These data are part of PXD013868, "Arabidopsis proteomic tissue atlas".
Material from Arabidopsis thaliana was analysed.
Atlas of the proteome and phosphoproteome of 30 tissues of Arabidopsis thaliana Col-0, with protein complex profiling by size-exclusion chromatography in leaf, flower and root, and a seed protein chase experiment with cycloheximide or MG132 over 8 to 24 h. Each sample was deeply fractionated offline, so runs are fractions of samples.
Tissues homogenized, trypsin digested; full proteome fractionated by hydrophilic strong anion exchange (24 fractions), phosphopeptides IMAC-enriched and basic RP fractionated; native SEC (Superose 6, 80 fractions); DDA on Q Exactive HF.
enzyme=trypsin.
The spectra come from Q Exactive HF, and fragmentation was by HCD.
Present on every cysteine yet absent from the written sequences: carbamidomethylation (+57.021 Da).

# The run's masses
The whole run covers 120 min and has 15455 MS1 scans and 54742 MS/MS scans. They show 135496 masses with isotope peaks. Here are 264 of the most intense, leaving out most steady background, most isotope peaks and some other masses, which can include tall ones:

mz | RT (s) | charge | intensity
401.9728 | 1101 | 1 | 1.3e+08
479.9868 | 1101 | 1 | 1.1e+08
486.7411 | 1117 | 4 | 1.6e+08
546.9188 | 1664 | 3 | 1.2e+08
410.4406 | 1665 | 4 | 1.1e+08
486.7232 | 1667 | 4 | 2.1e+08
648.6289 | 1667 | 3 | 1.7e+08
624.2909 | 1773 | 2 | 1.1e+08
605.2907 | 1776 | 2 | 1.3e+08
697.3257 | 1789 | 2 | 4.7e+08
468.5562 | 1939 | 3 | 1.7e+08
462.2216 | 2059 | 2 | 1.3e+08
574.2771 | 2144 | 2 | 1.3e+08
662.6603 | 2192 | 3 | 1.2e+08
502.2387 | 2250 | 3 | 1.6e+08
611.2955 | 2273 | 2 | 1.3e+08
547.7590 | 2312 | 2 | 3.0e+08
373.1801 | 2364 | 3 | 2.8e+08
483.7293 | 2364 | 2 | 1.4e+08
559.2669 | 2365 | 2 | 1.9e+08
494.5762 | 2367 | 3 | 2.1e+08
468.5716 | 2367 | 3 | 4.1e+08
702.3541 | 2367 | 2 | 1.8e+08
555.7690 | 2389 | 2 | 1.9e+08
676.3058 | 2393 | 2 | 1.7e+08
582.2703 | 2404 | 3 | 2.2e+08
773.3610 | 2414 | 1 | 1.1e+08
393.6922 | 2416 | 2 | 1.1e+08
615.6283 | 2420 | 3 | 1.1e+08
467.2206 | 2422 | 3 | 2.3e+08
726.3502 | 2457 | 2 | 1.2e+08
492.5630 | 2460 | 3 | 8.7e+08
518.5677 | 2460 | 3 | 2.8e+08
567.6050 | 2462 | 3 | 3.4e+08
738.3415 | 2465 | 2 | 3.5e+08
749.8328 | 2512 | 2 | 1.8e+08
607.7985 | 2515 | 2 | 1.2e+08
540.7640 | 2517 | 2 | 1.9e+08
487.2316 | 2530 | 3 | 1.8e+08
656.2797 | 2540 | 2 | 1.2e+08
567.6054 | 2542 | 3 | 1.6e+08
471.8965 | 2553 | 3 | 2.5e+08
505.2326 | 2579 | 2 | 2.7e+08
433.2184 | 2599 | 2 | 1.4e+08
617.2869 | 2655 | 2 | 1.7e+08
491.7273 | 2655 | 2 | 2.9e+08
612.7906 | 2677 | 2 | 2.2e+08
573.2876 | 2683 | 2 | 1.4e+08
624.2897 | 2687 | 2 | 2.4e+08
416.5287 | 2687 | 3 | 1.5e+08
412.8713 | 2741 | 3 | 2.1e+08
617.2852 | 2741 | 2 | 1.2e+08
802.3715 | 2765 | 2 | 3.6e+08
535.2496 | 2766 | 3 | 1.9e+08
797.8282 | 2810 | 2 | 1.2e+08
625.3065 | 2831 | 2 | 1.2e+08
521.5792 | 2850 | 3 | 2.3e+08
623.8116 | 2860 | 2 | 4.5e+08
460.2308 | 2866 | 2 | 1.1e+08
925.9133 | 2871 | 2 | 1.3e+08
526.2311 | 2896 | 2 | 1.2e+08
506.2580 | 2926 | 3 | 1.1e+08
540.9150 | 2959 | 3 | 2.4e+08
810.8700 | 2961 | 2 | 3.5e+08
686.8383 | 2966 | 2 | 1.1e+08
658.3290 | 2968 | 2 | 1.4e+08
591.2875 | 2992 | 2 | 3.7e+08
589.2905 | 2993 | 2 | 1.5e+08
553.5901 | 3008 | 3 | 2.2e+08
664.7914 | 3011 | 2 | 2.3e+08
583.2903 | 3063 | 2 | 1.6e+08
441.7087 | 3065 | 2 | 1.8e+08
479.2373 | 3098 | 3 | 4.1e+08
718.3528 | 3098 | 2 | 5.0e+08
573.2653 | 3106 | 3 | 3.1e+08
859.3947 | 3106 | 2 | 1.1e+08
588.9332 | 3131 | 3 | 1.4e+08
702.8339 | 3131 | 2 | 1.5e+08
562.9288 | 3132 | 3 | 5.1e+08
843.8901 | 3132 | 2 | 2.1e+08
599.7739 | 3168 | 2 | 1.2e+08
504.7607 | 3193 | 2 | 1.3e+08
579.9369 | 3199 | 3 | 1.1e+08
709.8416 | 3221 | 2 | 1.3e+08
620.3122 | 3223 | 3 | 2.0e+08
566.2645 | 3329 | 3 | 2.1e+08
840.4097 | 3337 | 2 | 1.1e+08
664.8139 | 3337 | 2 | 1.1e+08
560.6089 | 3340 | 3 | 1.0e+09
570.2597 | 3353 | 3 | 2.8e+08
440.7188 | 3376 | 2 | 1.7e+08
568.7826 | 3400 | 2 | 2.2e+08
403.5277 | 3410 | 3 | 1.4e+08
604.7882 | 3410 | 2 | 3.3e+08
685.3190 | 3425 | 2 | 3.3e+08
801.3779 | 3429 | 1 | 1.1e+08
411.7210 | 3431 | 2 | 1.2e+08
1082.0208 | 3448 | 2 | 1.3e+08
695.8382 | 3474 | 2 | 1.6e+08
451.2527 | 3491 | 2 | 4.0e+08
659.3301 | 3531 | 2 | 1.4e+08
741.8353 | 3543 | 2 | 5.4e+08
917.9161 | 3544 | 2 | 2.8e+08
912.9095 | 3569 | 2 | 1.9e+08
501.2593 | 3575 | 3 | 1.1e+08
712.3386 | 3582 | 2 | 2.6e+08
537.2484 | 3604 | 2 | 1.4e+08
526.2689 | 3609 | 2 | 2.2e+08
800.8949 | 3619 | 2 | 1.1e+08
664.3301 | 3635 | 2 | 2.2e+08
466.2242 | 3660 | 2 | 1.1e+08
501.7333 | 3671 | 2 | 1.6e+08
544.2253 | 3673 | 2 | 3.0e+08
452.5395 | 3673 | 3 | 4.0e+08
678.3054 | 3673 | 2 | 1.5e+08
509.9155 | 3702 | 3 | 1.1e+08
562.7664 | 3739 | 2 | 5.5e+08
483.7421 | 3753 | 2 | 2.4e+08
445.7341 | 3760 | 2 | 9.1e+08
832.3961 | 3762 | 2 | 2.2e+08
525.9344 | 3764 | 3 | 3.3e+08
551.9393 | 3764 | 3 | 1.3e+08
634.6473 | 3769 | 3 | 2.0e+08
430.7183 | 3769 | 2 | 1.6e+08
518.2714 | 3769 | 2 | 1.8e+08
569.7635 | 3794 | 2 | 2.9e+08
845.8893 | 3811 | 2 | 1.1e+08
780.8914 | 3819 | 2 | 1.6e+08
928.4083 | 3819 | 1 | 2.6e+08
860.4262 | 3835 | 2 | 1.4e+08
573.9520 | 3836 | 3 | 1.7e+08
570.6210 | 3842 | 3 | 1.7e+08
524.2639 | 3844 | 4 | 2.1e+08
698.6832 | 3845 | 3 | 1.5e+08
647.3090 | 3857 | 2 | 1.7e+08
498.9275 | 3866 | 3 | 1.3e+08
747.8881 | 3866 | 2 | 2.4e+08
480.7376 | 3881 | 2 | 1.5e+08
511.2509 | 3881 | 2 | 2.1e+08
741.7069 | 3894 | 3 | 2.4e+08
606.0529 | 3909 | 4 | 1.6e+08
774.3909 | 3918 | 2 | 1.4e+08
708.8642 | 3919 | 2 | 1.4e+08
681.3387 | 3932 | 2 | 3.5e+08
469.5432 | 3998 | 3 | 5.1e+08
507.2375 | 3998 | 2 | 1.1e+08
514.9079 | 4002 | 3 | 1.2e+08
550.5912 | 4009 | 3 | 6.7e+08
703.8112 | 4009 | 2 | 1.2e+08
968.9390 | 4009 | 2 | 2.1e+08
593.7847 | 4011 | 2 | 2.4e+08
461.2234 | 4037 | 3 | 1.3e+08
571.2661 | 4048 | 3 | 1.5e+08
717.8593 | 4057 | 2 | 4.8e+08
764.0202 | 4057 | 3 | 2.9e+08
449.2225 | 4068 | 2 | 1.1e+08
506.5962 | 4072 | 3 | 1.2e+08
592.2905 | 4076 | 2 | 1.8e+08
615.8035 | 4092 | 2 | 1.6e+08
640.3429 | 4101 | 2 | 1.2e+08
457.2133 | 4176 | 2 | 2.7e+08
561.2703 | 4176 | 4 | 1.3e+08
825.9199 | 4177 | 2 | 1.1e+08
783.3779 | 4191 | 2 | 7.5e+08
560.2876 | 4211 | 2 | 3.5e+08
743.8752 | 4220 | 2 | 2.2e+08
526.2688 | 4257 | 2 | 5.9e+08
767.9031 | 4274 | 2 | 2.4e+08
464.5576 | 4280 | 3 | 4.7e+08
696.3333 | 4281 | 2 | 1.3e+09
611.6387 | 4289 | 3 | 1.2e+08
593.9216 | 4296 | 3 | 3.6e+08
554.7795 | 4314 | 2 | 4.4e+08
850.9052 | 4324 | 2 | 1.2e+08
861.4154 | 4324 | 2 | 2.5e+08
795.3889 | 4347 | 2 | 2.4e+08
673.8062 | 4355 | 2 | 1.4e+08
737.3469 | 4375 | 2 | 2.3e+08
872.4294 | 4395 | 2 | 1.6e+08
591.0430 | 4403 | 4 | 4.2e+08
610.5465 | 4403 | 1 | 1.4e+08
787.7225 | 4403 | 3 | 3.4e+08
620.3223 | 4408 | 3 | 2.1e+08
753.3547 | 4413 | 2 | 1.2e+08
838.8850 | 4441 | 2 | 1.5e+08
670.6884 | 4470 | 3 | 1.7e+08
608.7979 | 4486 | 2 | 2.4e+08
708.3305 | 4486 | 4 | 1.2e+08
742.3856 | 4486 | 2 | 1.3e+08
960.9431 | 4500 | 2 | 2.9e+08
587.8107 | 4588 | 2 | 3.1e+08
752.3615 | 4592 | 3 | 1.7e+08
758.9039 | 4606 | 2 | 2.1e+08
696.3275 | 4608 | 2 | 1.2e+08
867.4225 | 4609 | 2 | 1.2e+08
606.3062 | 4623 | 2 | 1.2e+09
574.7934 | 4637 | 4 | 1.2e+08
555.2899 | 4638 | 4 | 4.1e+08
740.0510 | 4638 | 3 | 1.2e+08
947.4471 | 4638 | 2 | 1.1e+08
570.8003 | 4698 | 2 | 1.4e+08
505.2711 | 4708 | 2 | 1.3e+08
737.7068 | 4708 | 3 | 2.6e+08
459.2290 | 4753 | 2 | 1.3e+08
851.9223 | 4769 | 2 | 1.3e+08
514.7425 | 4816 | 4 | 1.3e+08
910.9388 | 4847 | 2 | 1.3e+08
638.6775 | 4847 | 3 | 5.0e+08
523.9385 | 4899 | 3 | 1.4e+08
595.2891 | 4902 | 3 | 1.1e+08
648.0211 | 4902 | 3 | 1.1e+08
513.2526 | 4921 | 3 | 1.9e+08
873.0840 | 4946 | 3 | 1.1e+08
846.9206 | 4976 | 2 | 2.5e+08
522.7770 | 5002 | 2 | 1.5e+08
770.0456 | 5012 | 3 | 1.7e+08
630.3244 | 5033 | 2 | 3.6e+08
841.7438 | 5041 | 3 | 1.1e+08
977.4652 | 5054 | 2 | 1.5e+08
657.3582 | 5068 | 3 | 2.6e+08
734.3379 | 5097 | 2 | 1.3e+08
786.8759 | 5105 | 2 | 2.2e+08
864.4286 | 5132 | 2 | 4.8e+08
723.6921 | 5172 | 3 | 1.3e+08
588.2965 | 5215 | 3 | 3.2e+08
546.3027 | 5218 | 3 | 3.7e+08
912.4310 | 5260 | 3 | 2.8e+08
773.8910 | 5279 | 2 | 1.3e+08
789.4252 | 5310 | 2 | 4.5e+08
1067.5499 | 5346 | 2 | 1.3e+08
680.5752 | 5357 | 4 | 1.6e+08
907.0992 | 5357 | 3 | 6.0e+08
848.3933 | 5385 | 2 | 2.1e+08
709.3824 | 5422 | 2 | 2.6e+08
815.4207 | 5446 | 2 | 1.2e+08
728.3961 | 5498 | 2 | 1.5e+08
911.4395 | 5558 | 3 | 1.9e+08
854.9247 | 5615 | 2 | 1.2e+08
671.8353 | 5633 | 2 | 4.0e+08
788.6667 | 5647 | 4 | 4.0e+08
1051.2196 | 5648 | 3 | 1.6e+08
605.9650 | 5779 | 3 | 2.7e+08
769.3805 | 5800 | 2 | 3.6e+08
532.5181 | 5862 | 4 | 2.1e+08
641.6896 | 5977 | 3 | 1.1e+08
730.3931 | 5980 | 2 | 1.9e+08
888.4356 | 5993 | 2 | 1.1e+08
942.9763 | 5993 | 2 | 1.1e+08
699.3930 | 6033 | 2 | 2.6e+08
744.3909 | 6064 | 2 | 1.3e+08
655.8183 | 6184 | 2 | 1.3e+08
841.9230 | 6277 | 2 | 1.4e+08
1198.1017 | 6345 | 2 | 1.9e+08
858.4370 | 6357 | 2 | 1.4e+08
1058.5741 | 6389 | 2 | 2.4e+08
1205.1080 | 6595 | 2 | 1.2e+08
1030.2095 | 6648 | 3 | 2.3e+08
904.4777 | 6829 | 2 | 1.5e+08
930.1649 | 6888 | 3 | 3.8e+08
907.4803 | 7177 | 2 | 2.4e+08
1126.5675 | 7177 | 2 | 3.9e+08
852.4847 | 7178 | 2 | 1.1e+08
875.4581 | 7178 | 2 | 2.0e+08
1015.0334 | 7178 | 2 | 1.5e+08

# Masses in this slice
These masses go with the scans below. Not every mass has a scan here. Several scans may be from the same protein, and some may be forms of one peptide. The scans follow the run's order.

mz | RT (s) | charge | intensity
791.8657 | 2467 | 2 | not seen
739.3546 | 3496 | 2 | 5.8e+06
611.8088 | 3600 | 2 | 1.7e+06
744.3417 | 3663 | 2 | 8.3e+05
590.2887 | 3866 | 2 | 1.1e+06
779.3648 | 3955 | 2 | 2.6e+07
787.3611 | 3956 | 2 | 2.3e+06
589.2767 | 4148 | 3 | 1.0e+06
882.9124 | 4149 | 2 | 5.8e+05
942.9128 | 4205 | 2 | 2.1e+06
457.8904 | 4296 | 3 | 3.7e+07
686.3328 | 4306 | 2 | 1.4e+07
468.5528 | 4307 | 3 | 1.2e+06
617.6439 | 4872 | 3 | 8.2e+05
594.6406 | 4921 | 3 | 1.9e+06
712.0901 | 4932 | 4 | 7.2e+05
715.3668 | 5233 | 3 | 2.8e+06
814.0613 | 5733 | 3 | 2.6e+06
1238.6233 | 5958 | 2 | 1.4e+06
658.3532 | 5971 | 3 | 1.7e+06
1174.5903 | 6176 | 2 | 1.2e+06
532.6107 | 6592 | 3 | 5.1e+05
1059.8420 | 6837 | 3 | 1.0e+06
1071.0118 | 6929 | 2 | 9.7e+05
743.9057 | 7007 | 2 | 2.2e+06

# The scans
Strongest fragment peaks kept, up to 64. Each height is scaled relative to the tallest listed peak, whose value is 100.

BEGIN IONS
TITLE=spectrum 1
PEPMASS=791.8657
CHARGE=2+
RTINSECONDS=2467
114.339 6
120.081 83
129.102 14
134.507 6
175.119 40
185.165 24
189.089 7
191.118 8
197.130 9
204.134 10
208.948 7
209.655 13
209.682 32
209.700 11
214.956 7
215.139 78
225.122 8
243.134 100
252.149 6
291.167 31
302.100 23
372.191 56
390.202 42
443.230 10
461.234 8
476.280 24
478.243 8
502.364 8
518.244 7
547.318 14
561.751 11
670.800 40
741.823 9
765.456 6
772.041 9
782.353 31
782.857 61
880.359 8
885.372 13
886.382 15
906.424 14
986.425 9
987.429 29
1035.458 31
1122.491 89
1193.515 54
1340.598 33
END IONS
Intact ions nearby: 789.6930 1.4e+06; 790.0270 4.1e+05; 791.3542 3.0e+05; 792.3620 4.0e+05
Ions assigned:
mz,ion
204.13,y2 +GK
291.17,y3 +S
476.28,y5 +GK
547.32,y6 +A
906.42,y9 +DDE
1035.46,y10 +E
1122.49,y11 +S
561.75,y11^2
1193.52,y12 +A
1340.60,y13 +F
670.80,y13^2
243.13,b2 +EL
390.20,b3 +F
461.23,b4 +A
129.10,y1-H2O
225.12,b2-H2O
372.19,b3-H2O
443.23,b4-H2O
215.14,a2
782.86,p-H2O^2
120.08,F immonium
Interpretation: ELFASEDDEAGKSGK, 99%

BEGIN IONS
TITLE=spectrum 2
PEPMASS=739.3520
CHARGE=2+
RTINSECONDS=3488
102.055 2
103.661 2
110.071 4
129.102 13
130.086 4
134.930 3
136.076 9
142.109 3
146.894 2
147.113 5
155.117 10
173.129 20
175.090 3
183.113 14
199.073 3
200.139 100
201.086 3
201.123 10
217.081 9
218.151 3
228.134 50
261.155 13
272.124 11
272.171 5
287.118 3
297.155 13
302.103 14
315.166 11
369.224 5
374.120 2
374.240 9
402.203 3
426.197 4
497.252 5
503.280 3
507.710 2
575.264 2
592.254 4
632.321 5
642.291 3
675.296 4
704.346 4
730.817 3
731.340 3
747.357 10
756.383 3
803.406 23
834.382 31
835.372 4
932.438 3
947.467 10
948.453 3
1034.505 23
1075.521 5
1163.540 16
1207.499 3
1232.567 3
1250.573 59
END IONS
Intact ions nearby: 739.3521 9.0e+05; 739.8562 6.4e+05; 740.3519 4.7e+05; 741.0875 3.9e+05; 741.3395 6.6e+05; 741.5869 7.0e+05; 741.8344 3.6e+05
Ions assigned:
mz,ion
147.11,y1 +K
261.16,y2 +N
374.24,y3 +L
503.28,y4 +E
632.32,y5 +E
747.36,y6 +D
834.38,y7 +S
947.47,y8 +L
1034.51,y9 +S
1163.54,y10 +E
1250.57,y11 +S
228.13,b2 +NL
315.17,b3 +S
129.10,y1-H2O
130.09,y1-NH3
1232.57,y11-H2O
297.16,b3-H2O
426.20,b4-H2O
200.14,a2
173.13,int. LS-CO
183.11,int. LS-H2O
199.07,int. SE-H2O
201.12,int. LS
217.08,int. SE
374.12,int. DEE
102.06,E immonium
Interpretation: NLSESLSDEELNK, 99%

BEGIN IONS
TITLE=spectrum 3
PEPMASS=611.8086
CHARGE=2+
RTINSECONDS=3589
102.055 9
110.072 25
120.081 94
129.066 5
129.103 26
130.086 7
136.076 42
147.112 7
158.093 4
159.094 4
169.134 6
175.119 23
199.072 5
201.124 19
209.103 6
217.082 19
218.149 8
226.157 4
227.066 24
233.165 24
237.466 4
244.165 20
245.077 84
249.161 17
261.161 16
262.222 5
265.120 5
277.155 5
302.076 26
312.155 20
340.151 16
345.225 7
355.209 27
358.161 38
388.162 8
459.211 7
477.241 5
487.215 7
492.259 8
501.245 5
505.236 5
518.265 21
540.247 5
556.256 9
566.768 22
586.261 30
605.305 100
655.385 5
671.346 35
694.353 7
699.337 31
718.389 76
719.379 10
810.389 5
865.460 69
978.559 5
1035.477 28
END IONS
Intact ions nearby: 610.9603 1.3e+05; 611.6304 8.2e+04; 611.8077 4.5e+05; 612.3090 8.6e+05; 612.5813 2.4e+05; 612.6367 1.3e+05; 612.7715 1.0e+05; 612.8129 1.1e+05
Ions assigned:
mz,ion
147.11,y1 +K
218.15,y2 +A
355.21,y3 +H
518.27,y4 +Y
605.31,y5 +S
718.39,y6 +I
865.46,y7 +F
978.56,y8 +I
245.08,b2 +ED
358.16,b3 +I
505.24,b4 +F
129.10,y1-H2O
130.09,y1-NH3
201.12,y2-NH3
501.25,y4-NH3
227.07,b2-H2O
340.15,b3-H2O
487.22,b4-H2O
102.06,a1
217.08,a2
209.10,int. HA
233.17,int. IF-CO
261.16,int. IF
388.16,int. SYH
110.07,H immonium
120.08,F immonium
136.08,Y immonium
Interpretation: EDIFISYHAK, 99%

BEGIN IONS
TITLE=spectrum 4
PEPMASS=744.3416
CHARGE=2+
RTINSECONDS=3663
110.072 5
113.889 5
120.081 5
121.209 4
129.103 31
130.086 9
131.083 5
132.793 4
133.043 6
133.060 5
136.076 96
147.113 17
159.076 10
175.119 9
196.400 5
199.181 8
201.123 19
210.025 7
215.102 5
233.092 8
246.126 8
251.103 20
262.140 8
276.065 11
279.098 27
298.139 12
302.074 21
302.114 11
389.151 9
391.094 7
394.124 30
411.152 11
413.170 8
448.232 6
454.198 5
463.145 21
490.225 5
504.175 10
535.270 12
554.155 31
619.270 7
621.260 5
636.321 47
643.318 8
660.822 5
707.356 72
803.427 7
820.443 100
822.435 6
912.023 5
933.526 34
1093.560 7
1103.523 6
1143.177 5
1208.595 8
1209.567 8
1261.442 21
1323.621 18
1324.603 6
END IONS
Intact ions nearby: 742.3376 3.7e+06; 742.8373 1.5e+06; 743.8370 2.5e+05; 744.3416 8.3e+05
Ions assigned:
mz,ion
147.11,y1 +K
262.14,y2 +D
535.27,y5 +SSV
636.32,y6 +T
707.36,y7 +A
820.44,y8 +L
933.53,y9 +I
1093.56,y10 +C
1208.60,y11 +D
1323.62,y12 +D
279.10,b2 +YD
394.12,b3 +D
554.16,b4 +C
129.10,y1-H2O
130.09,y1-NH3
251.10,a2
215.10,int. VD
276.07,int. DC
389.15,int. DCI
391.09,int. DDC
504.18,int. DDCI
133.04,C(cam) immonium
136.08,Y immonium
Interpretation: YDDCILATSSVDK picked at isotope +1, 99%

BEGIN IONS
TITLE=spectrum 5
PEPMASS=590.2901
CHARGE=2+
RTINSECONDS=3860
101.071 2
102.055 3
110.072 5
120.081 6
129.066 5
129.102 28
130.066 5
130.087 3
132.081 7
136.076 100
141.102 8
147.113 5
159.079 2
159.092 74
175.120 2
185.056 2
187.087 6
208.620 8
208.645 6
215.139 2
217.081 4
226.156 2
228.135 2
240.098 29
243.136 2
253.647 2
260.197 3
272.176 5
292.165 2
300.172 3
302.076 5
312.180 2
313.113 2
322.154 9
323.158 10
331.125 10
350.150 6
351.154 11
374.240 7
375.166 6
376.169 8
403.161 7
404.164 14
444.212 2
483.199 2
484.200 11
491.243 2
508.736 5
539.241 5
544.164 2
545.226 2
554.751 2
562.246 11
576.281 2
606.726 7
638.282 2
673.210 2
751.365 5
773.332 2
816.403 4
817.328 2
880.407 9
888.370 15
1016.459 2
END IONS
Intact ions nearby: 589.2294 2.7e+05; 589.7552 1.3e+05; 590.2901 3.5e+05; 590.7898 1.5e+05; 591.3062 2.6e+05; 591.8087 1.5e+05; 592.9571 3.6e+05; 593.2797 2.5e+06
Ions assigned:
mz,ion
147.11,y1 +K
491.24,y5
638.28,y6 +M[+15.9949]
751.37,y7 +L
880.41,y8 +E
300.17,b2 +LW
129.10,y1-H2O
130.09,y1-NH3
272.18,a2
102.06,E immonium
159.09,W immonium
Interpretation: LWELM[+15.9949]SAGEK, 99%

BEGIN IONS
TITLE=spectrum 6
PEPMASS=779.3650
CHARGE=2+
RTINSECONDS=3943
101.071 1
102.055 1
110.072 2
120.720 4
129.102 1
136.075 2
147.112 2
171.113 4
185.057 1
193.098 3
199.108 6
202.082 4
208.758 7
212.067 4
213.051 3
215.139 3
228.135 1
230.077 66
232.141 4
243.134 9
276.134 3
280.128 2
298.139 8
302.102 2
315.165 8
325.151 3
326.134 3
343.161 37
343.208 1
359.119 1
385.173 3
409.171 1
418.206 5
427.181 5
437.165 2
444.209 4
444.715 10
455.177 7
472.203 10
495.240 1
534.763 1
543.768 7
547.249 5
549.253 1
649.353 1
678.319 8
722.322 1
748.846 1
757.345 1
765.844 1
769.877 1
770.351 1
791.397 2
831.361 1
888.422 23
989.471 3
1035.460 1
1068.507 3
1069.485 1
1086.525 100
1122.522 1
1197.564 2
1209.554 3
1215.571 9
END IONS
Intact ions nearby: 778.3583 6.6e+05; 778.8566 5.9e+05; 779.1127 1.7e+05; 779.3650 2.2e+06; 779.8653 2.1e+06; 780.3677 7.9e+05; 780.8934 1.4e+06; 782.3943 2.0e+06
Ions assigned:
mz,ion
232.14,y2 +GR
418.21,y4 +GE
547.25,y5 +E
888.42,y8 +PLM
444.72,y8^2
989.47,y9 +T
495.24,y9^2
1086.53,y10 +P
543.77,y10^2
1215.57,y11 +E
230.08,b2 +DN
343.16,b3 +L
472.20,b4 +E
1068.51,y10-H2O
534.76,y10-H2O^2
212.07,b2-H2O
213.05,b2-NH3
325.15,b3-H2O
326.13,b3-NH3
455.18,b4-NH3
1122.52,b10-H2O
202.08,a2
315.17,a3
444.21,a4
770.35,p-H2O^2
171.11,int. PT-CO
199.11,int. PT
215.14,int. LE-CO
228.14,int. NL
243.13,int. LE
102.06,E immonium
Interpretation: DNLEPTPLMEGEGR, 99%

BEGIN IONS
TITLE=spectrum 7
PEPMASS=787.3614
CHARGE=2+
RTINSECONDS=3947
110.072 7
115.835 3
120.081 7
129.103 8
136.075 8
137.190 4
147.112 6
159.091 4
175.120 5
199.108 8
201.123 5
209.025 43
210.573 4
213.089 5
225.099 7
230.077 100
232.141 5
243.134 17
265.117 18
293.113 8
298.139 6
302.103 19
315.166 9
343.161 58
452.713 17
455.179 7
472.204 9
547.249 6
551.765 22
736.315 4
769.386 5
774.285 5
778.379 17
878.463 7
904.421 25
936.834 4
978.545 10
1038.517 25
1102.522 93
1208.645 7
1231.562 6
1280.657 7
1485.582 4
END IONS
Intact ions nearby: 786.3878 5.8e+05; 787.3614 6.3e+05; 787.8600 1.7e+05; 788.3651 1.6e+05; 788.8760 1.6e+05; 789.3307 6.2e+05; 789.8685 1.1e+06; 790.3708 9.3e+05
Against scan 6, the neutral mass is about 15.99 Da heavier. Recurring here: that scan's b2, b3, b4, y2 and y5. Shifted by that mass, divided by the ion's charge: that scan's y8 to 904.42, y8^2 to 452.71, y10 to 1102.52, y10^2 to 551.77, y11 to 1231.56.
Ions assigned:
mz,ion
175.12,y1 +R
232.14,y2 +G
547.25,y5 +EGE
904.42,y8 +PLM[+15.9949]
452.71,y8^2
1102.52,y10 +PT
551.77,y10^2
1231.56,y11 +E
230.08,b2 +DN
343.16,b3 +L
472.20,b4 +E
1038.52,y10-CH4SO
1280.66,y12-CH4SO
455.18,b4-NH3
315.17,a3
199.11,int. PT
243.13,int. LE
Interpretation: DNLEPTPLM[+15.9949]EGEGR, 99%

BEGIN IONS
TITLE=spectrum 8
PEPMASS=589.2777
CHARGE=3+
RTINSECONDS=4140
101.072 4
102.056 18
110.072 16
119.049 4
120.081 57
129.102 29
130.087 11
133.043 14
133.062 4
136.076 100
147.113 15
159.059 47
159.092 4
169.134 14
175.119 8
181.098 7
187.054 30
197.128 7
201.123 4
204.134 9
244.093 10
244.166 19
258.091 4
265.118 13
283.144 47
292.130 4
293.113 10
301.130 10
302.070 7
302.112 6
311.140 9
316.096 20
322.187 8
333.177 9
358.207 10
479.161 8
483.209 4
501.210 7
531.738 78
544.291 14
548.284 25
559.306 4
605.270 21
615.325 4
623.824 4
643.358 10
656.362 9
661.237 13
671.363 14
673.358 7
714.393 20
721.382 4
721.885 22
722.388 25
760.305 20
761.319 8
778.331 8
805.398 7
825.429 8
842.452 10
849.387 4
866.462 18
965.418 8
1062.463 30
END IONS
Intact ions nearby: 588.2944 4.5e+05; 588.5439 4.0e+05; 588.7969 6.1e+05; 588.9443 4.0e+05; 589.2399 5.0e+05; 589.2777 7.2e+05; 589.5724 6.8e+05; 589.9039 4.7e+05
Ions assigned:
mz,ion
147.11,y1 +K
244.17,y2 +P
358.21,y3 +N
544.29,y4 +W
643.36,y5 +V
322.19,y5^2
714.39,y6 +A
842.45,y7 +Q
501.21,b4
661.24,b5 +C
760.31,b6 +V
761.32,b12^2
129.10,y1-H2O
130.09,y1-NH3
825.43,y7-NH3
102.06,a1
101.07,Q immonium
110.07,H immonium
133.04,C(cam) immonium
136.08,Y immonium
159.09,W immonium
Interpretation: EHAYCVYQAVWNPK picked at isotope +1, 98%

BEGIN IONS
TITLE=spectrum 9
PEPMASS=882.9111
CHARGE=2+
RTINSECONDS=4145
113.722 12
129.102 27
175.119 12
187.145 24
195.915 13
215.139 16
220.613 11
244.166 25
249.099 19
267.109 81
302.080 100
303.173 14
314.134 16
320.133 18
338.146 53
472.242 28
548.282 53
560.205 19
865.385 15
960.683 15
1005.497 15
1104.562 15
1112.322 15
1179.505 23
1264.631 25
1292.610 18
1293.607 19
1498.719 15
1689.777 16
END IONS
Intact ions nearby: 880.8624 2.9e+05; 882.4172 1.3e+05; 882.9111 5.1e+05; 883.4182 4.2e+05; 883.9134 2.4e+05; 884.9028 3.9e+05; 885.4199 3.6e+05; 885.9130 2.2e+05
Ions assigned:
mz,ion
244.17,y2 +PK
1264.63,y10
1498.72,y12 +AY
267.11,b2 +EH
338.15,b3 +A
129.10,y1-H2O
249.10,b2-H2O
320.13,b3-H2O
Interpretation: EHAYCVYQAVWNPK, 90%

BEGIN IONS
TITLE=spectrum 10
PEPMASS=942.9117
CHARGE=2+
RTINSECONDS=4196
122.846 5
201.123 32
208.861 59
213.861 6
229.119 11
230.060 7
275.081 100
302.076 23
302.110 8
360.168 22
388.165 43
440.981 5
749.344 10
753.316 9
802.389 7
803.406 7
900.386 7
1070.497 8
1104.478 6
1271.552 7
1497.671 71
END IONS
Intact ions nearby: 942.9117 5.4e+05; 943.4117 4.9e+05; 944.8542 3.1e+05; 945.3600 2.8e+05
Ions assigned:
mz,ion
753.32,y6
900.39,y7 +F
1070.50,y9 +GL
1271.55,y11 +SN
1497.67,y13 +PE
749.34,y13^2
275.08,b2 +CN
388.17,b3 +I
360.17,a3
Interpretation: CNIPESNGLFYDDANR, 90%

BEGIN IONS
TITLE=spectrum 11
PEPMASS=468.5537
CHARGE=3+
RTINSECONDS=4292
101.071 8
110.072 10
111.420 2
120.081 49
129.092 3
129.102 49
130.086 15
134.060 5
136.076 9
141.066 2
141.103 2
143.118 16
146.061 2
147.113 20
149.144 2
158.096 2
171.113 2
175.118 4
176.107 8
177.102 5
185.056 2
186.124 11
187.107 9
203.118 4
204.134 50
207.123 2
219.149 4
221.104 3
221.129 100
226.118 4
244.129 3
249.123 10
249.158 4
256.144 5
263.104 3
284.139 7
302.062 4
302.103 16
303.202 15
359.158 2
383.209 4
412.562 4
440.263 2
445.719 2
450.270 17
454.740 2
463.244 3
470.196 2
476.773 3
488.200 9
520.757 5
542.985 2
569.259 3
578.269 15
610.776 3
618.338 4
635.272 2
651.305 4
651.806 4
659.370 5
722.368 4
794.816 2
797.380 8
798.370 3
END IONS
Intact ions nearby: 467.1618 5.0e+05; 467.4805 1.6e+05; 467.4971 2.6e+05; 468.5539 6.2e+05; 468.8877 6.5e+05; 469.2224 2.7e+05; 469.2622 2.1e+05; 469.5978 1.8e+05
Ions assigned:
mz,ion
147.11,y1 +K
204.13,y2 +G
303.20,y3 +V
450.27,y4 +F
797.38,y6 +EW[+31.9898]
463.24,y7^2 +K
520.76,y8^2 +D
578.27,y9^2 +D
651.81,y10^2 +F
249.12,b2 +TF
129.10,y1-H2O
130.09,y1-NH3
186.12,y2-H2O
187.11,y2-NH3
569.26,y9-H2O^2
221.13,a2
244.13,int. DK
263.10,int. FD
359.16,int. DDK
488.20,int. DDKE
120.08,F immonium
Interpretation: TFDDKEW[+31.9898]FVGK, 85%

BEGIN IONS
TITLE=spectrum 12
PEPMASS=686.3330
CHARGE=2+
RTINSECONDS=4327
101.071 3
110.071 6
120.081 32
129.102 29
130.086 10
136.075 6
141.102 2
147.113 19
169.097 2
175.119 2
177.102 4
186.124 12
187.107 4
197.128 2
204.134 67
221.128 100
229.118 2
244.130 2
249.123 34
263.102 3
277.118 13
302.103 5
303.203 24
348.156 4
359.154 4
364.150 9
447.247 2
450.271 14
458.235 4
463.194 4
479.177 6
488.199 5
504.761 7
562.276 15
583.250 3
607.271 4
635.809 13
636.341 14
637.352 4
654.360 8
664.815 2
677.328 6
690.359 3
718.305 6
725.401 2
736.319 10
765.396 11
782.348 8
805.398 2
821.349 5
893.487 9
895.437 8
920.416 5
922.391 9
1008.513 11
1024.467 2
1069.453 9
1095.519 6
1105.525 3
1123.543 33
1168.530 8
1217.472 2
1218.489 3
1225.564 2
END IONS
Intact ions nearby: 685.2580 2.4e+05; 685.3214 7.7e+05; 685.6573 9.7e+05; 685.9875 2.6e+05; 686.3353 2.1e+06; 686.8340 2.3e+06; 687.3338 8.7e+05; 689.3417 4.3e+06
Compared with scan 11, the neutral mass is about 31.99 Da lighter. Recurring here: that scan's b2, y1, y2, y3 and y4. Moved by the same mass, divided by the ion's charge: that scan's y6 to 765.40, y7^2 to 447.25, y8^2 to 504.76, y9^2 to 562.28, y10^2 to 635.81.
Ions assigned:
mz,ion
147.11,y1 +K
204.13,y2 +G
303.20,y3 +V
450.27,y4 +F
765.40,y6 +EW
893.49,y7 +K
447.25,y7^2
1008.51,y8 +D
504.76,y8^2
1123.54,y9 +D
562.28,y9^2
635.81,y10^2 +F
249.12,b2 +TF
364.15,b3 +D
479.18,b4 +D
607.27,b5 +K
736.32,b6 +E
922.39,b7 +W
1069.45,b8 +F
1168.53,b9 +V
129.10,y1-H2O
130.09,y1-NH3
186.12,y2-H2O
187.11,y2-NH3
1105.53,y9-H2O
718.31,b6-H2O
221.13,a2
677.33,p-H2O^2
244.13,int. DK
263.10,int. FD
359.15,int. DDK
463.19,int. EWF
488.20,int. DDKE
120.08,F immonium
Interpretation: TFDDKEWFVGK, 99%

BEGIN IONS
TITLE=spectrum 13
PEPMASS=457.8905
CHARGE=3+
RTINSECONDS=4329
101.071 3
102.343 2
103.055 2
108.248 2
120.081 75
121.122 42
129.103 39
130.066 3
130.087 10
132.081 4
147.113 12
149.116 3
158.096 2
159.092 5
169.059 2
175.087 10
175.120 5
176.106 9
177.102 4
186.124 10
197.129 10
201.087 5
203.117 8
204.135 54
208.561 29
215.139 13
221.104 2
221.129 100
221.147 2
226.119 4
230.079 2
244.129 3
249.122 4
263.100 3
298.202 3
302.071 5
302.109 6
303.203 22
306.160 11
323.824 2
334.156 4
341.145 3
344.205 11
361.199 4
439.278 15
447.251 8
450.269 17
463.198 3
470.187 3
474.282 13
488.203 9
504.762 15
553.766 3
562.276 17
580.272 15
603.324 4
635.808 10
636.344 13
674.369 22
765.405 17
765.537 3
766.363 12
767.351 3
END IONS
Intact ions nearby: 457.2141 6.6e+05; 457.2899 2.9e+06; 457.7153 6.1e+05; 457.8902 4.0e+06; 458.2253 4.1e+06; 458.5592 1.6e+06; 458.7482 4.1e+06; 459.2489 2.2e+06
The same neutral mass as scan 12, at another charge and at about the same time. Shared peaks include that scan's y2, y3, y4, y6, y7^2, y8^2, y9^2 and y10^2.
Ions assigned:
mz,ion
147.11,y1 +K
204.14,y2 +G
303.20,y3 +V
450.27,y4 +F
636.34,y5 +W
765.41,y6 +E
447.25,y7^2 +K
504.76,y8^2 +D
562.28,y9^2 +D
635.81,y10^2 +F
249.12,b2 +TF
129.10,y1-H2O
130.09,y1-NH3
186.12,y2-H2O
553.77,y9-NH3^2
221.13,a2
244.13,int. DK
306.16,int. WF-CO
334.16,int. WF
463.20,int. EWF
120.08,F immonium
159.09,W immonium
Interpretation: TFDDKEWFVGK, 99%

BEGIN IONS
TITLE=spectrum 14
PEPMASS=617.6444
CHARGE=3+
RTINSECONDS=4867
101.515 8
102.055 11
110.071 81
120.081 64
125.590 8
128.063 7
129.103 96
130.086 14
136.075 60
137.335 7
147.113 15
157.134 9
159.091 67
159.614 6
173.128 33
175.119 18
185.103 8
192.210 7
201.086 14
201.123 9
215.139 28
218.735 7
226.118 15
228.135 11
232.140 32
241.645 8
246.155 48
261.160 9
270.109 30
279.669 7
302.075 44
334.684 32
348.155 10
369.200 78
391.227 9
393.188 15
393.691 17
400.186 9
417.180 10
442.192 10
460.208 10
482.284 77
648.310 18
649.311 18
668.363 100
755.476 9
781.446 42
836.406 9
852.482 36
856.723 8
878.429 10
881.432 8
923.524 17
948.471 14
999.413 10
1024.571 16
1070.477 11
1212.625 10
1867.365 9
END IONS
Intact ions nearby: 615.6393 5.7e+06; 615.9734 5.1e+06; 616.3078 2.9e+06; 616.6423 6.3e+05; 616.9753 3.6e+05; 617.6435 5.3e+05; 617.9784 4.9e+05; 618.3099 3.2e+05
Ions assigned:
mz,ion
175.12,y1 +R
232.14,y2 +G
369.20,y3 +H
185.10,y3^2
482.28,y4 +L
241.65,y4^2
668.36,y5 +W
334.68,y5^2
781.45,y6 +L
391.23,y6^2
852.48,y7 +A
923.52,y8 +A
1024.57,y9 +T
460.21,b4
1070.48,b10
442.19,b4-H2O
102.06,E immonium
110.07,H immonium
120.08,F immonium
136.08,Y immonium
159.09,W immonium
Interpretation: SDKEGFYTAALWLHGR, 99%

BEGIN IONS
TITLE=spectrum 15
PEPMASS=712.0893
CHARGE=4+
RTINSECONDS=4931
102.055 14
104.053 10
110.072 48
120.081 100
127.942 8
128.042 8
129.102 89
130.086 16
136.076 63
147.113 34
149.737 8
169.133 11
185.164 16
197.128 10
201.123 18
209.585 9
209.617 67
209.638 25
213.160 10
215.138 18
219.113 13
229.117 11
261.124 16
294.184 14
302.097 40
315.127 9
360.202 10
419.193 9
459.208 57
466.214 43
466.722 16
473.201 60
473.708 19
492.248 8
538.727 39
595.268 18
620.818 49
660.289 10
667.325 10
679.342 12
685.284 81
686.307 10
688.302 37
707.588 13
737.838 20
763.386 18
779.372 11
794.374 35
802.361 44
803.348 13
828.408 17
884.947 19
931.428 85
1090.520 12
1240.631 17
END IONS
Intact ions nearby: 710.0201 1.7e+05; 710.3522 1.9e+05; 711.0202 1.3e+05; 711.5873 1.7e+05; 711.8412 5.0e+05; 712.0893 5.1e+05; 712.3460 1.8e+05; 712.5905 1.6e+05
Ions assigned:
mz,ion
147.11,y1 +K
294.18,y2 +F
679.34,y6
794.37,y7 +D
931.43,y8 +H
466.21,y8^2
1240.63,y11 +PVI
620.82,y11^2
763.39,y14^2 +GVE
685.28,b5
473.20,b7^2 +PY
538.73,b8^2 +M
595.27,b9^2 +L
688.30,b11^2 +EG
459.21,b11^3
737.84,b12^2 +V
802.36,b13^2 +E
129.10,y1-H2O
130.09,y1-NH3
360.20,a3
169.13,int. PV-CO
185.16,int. VI-CO
197.13,int. PV
201.12,int. VE-CO
213.16,int. VI
219.11,int. AF
229.12,int. VE
261.12,int. PY
315.13,int. ANE
102.06,E immonium
104.05,M immonium
110.07,H immonium
120.08,F immonium
136.08,Y immonium
Interpretation: KVCCHPYMLEGVEPVIHDANEAFK picked at isotope +2, 99%

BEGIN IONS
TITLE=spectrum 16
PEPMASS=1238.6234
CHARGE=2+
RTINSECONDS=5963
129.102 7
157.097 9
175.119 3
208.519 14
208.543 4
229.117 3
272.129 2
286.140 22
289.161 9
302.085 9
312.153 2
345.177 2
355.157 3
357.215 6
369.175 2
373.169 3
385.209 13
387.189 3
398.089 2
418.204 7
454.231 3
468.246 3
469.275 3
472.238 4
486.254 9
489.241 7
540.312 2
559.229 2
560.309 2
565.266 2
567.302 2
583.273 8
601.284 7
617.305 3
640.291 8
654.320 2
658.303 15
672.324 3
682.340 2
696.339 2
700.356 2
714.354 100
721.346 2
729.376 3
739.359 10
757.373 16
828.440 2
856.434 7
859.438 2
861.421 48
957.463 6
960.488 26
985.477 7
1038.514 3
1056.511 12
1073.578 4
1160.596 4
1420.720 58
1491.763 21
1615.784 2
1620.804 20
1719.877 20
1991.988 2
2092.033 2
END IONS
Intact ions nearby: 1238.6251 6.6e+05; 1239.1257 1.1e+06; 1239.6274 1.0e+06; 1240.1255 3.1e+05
Ions assigned:
mz,ion
175.12,y1 +R
289.16,y2 +N
418.20,y3 +E
489.24,y4 +A
617.31,y5 +Q
714.35,y6 +P
861.42,y7 +F
960.49,y8 +V
1073.58,y9 +I
1160.60,y10 +S
1420.72,y12 +PY
1491.76,y13 +A
1620.80,y14 +E
1719.88,y15 +V
2092.03,y19
157.10,b2 +GV
286.14,b3 +E
385.21,b4 +V
486.25,b5 +T
601.28,b6 +N[+0.9840]
658.30,b7 +G
757.37,b8 +V
856.43,b9 +V
985.48,b10 +E
1056.51,b11 +A
696.34,y6-H2O
468.25,b5-H2O
583.27,b6-H2O
640.29,b7-H2O
739.36,b8-H2O
1038.51,b11-H2O
129.10,a2
357.22,a4
729.38,a8
828.44,a9
229.12,int. VE
373.17,int. VTN[+0.9840]G
560.31,int. PYSIV
Interpretation: GVEVTN[+0.9840]GVVEAPYSIVFPQAENR, 99%

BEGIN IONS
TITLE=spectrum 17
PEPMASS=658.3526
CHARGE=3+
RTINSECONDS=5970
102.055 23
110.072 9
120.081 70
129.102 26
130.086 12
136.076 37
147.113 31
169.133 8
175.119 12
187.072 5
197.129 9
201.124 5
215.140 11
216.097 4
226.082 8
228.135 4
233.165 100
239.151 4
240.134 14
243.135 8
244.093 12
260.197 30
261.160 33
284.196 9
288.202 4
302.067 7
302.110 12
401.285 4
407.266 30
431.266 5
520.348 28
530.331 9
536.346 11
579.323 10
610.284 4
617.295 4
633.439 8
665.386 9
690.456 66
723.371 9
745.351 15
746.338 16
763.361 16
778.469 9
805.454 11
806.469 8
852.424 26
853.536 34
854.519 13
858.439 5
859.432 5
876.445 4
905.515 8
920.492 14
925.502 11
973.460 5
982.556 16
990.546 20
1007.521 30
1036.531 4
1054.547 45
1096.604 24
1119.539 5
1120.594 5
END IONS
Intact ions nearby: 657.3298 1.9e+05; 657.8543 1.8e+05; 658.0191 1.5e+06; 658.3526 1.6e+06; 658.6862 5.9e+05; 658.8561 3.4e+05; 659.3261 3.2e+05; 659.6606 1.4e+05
Ions assigned:
mz,ion
147.11,y1 +K
260.20,y2 +L
407.27,y3 +F
520.35,y4 +L
633.44,y5 +I
690.46,y6 +G
982.56,y8 +EY
1096.60,y9 +N
858.44,y14^2
763.36,b6
876.45,b7 +I
1119.54,b9 +NE
129.10,y1-H2O
130.09,y1-NH3
239.15,b2-H2O
240.13,b2-NH3
120.08,b2-H2O^2
617.30,b5-NH3
745.35,b6-H2O
746.34,b6-NH3
973.46,b8-NH3
215.14,int. EI-CO
216.10,int. NE-CO
226.08,int. NE-H2O
228.14,int. IN
233.17,int. LF-CO
243.14,int. EI
244.09,int. NE
261.16,int. LF
284.20,int. GIL
431.27,int. GILF
102.06,E immonium
136.08,Y immonium
Interpretation: QKTFEEINEYGILFLK picked at isotope +1, 99%

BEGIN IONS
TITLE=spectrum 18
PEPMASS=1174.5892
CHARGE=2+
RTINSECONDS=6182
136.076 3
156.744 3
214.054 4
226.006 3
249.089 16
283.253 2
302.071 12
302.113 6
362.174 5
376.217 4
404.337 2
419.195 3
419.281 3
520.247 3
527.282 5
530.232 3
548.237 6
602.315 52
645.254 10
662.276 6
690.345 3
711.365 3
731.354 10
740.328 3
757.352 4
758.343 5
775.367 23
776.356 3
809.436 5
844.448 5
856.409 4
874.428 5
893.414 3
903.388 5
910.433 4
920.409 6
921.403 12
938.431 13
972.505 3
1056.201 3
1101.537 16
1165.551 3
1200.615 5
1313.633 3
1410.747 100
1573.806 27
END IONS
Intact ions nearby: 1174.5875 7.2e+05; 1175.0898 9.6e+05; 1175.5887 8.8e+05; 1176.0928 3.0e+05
Ions assigned:
mz,ion
376.22,y4
602.32,y6 +PE
731.35,y7 +E
844.45,y8 +L
972.51,y9 +Q
1101.54,y10 +E
1200.62,y11 +V
1410.75,y13 +PL
1573.81,y14 +Y
249.09,b2 +TM[+15.9949]
362.17,b3 +L
419.20,b4 +G
548.24,b5 +E
662.28,b6 +N
775.37,b7 +L
938.43,b8 +Y
530.23,b5-H2O
645.25,b6-NH3
711.37,b7-CH4SO
757.35,b7-H2O
758.34,b7-NH3
874.43,b8-CH4SO
920.41,b8-H2O
921.40,b8-NH3
520.25,a5
910.43,a8
136.08,Y immonium
Interpretation: TM[+15.9949]LGENLYPLVEQLEPESAAK, 99%

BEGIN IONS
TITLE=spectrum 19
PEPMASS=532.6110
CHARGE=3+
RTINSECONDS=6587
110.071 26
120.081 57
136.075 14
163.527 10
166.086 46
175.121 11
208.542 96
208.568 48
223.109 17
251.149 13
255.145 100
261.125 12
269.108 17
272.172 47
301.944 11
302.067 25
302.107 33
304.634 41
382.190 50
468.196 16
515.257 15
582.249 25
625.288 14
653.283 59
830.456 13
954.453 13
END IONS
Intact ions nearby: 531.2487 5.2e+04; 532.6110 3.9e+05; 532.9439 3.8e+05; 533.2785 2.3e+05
Ions assigned:
mz,ion
166.09,y1 +F
223.11,y2 +G
830.46,y7
269.11,b2 +MH
468.20,b4 +AQ
582.25,b5 +N
653.28,b6 +A
625.29,a6
382.19,int. MLH
110.07,H immonium
120.08,F immonium
Interpretation: MHAQNAIMLHLLGF, 99%

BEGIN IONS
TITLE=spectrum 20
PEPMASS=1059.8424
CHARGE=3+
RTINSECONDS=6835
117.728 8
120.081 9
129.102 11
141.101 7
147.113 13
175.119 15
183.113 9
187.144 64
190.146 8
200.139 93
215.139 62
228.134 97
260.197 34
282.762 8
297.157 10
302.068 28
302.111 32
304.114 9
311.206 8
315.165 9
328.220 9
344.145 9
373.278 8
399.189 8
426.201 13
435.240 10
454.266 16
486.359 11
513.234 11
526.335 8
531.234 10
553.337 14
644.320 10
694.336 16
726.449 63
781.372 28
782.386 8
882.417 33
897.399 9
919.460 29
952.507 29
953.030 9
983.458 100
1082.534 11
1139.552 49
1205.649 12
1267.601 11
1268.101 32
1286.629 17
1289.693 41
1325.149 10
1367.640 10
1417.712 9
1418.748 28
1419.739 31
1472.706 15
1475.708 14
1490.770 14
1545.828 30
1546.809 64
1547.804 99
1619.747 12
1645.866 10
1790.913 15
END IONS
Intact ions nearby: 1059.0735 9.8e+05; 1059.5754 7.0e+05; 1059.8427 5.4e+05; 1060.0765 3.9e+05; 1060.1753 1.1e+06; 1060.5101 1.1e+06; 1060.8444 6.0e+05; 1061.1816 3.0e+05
Ions assigned:
mz,ion
175.12,y1 +R
435.24,y3 +IM[+15.9949]
694.34,y5 +CV
781.37,y6 +S
882.42,y7 +T
983.46,y8 +T
1082.53,y9 +V
1139.55,y10 +G
1286.63,y11 +F
1472.71,y13 +GE
1619.75,y14 +F
1267.60,y22^2
1367.64,y24^2 +SL
1475.71,y26^2 +SE
228.13,b2 +NL
315.17,b3 +S
531.23,b5 +ES
644.32,b6 +L
919.46,y8-CH4SO
297.16,b3-H2O
426.20,b4-H2O
513.23,b5-H2O
200.14,a2
304.11,int. SES
120.08,F immonium
Interpretation: NLSESLSDEELNKVFGEFGVTTSCVIM[+15.9949]R, 99%

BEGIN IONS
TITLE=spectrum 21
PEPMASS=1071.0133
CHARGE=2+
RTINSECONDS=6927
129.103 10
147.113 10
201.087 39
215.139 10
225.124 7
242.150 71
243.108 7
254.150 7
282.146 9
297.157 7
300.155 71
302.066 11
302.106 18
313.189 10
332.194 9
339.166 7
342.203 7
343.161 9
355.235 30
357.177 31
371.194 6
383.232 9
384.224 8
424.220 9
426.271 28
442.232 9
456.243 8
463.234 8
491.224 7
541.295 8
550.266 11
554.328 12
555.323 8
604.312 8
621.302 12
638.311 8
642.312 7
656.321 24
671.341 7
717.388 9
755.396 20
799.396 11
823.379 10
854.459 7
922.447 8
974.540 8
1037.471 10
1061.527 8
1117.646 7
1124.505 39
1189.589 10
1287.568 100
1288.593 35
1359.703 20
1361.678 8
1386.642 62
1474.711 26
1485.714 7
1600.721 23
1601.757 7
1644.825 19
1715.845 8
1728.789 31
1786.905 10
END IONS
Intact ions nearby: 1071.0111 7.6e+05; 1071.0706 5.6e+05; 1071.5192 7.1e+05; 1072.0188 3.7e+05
Ions assigned:
mz,ion
147.11,y1 +K
332.19,y3 +GQ
463.23,y4 +M
550.27,y5 +S
621.30,y6 +A
823.38,y7 +W[+15.9949]
922.45,y8 +V
1037.47,y9 +D
1124.51,y10 +S
1287.57,y11 +Y
1386.64,y12 +V
1485.71,y13 +V
1600.72,y14 +D
1728.79,y16 +GA
201.09,b2 +EA
300.16,b3 +V
541.30,b6 +IGA
656.32,b7 +D
755.40,b8 +V
854.46,b9 +V
129.10,y1-H2O
282.15,b3-H2O
638.31,b7-H2O
242.15,int. IGA
343.16,int. GADV
357.18,int. IGAD
Interpretation: EAVIGADVVYSDVW[+15.9949]ASMGQK, 90%; else EAVIGADVVYSDVWASM[+15.9949]GQK, 5%
The site of the modification is ambiguous.

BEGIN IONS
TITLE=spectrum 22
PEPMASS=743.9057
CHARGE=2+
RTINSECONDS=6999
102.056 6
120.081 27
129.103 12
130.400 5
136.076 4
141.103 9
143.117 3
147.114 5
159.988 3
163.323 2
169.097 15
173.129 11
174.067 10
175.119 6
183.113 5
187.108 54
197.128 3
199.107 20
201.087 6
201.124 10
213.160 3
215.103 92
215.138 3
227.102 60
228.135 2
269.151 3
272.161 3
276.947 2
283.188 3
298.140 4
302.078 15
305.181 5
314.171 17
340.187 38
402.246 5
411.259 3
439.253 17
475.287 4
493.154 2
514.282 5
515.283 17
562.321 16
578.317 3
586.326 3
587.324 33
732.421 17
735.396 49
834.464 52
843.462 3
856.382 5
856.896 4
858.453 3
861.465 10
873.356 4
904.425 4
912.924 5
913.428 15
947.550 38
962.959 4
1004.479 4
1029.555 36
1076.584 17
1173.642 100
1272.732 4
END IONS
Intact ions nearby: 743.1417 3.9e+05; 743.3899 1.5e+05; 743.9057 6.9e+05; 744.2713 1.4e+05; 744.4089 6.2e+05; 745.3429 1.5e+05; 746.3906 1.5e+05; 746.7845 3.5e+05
Ions assigned:
mz,ion
175.12,y1 +R
402.25,y3 +NL
735.40,y5 +FW
834.46,y6 +V
947.55,y7 +I
1076.58,y8 +E
1173.64,y9 +P
587.32,y9^2
215.10,b2 +DV
314.17,b3 +V
578.32,y9-H2O^2
187.11,a2
197.13,int. VP
199.11,int. PE-CO
213.16,int. IV
227.10,int. PE
228.14,int. NL
340.19,int. PEI
439.25,int. VPEI
586.33,int. PEIVF
102.06,E immonium
120.08,F immonium
Interpretation: DVVPEIVFWNLR, 99%

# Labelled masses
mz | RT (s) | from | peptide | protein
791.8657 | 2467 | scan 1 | ELFASEDDEAGKSGK | PKL
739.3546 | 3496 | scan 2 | NLSESLSDEELNK | PAB8
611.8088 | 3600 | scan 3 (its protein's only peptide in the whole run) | EDIFISYHAK | FUT13 (rests on one peptide)
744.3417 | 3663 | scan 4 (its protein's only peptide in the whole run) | YDDCILATSSVDK picked at isotope +1 | PEX7 (rests on one peptide)
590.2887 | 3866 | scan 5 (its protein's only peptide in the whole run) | LWELM[+15.9949]SAGEK | RH13 (rests on one peptide)
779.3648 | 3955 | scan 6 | DNLEPTPLMEGEGR | PKL
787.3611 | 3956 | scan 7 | DNLEPTPLM[+15.9949]EGEGR | PKL
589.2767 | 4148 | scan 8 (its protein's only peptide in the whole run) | EHAYCVYQAVWNPK picked at isotope +1 | PEX7 (rests on one peptide)
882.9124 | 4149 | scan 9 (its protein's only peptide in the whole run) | EHAYCVYQAVWNPK | PEX7 (rests on one peptide)
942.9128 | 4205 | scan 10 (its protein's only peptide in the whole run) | CNIPESNGLFYDDANR | Uncharacterized protein (Q9LHM0) (rests on one peptide)
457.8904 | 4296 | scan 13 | TFDDKEWFVGK | PAB8
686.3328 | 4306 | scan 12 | TFDDKEWFVGK | PAB8
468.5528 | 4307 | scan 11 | TFDDKEW[+31.9898]FVGK | PAB8
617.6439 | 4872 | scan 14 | SDKEGFYTAALWLHGR | Uncharacterized protein (A0A654G197)
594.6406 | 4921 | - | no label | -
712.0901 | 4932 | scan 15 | KVCCHPYMLEGVEPVIHDANEAFK picked at isotope +2 | PKL
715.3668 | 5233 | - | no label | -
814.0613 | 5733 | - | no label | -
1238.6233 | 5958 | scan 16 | GVEVTN[+0.9840]GVVEAPYSIVFPQAENR | OTC
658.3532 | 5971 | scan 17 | QKTFEEINEYGILFLK picked at isotope +1 | PKL
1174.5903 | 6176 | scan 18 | TM[+15.9949]LGENLYPLVEQLEPESAAK | PAB8
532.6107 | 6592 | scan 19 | MHAQNAIMLHLLGF | OTC
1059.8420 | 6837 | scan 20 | NLSESLSDEELNKVFGEFGVTTSCVIM[+15.9949]R | PAB8
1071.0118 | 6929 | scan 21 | EAVIGADVVYSDVW[+15.9949]ASMGQK (site uncertain) | OTC
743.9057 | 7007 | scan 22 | DVVPEIVFWNLR | Uncharacterized protein (A0A654G197)

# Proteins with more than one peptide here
- Scans 1, 6, 7, 15 and 17: 4 peptides of CHD3-type chromatin-remodeling factor PICKLE (PKL, Q9S775). These scans cover residues 565-588, 767-781, 933-946 and 984-999 of its 1384 residues.
- Scans 2, 11, 12, 13, 18 and 20: 4 peptides of Polyadenylate-binding protein 8 (PAB8, Q9FXA2). These scans cover residues 230-257, 288-298 and 591-611 of its 671 residues.
- Scans 4, 8 and 9: 2 peptides of Peroxisome biogenesis protein 7 (PEX7, Q9XF57). These scans cover residues 147-160 and 203-215 of its 317 residues.
- Scans 14 and 22: 2 peptides of Uncharacterized protein (AN1_LOCUS22086, A0A654G197). These scans cover residues 118-133 and 605-616 of its 673 residues.
- Scans 16, 19 and 21: 3 peptides of Ornithine transcarbamylase, chloroplastic (OTC, O50039). These scans cover residues 282-301 and 339-375 of its 375 residues.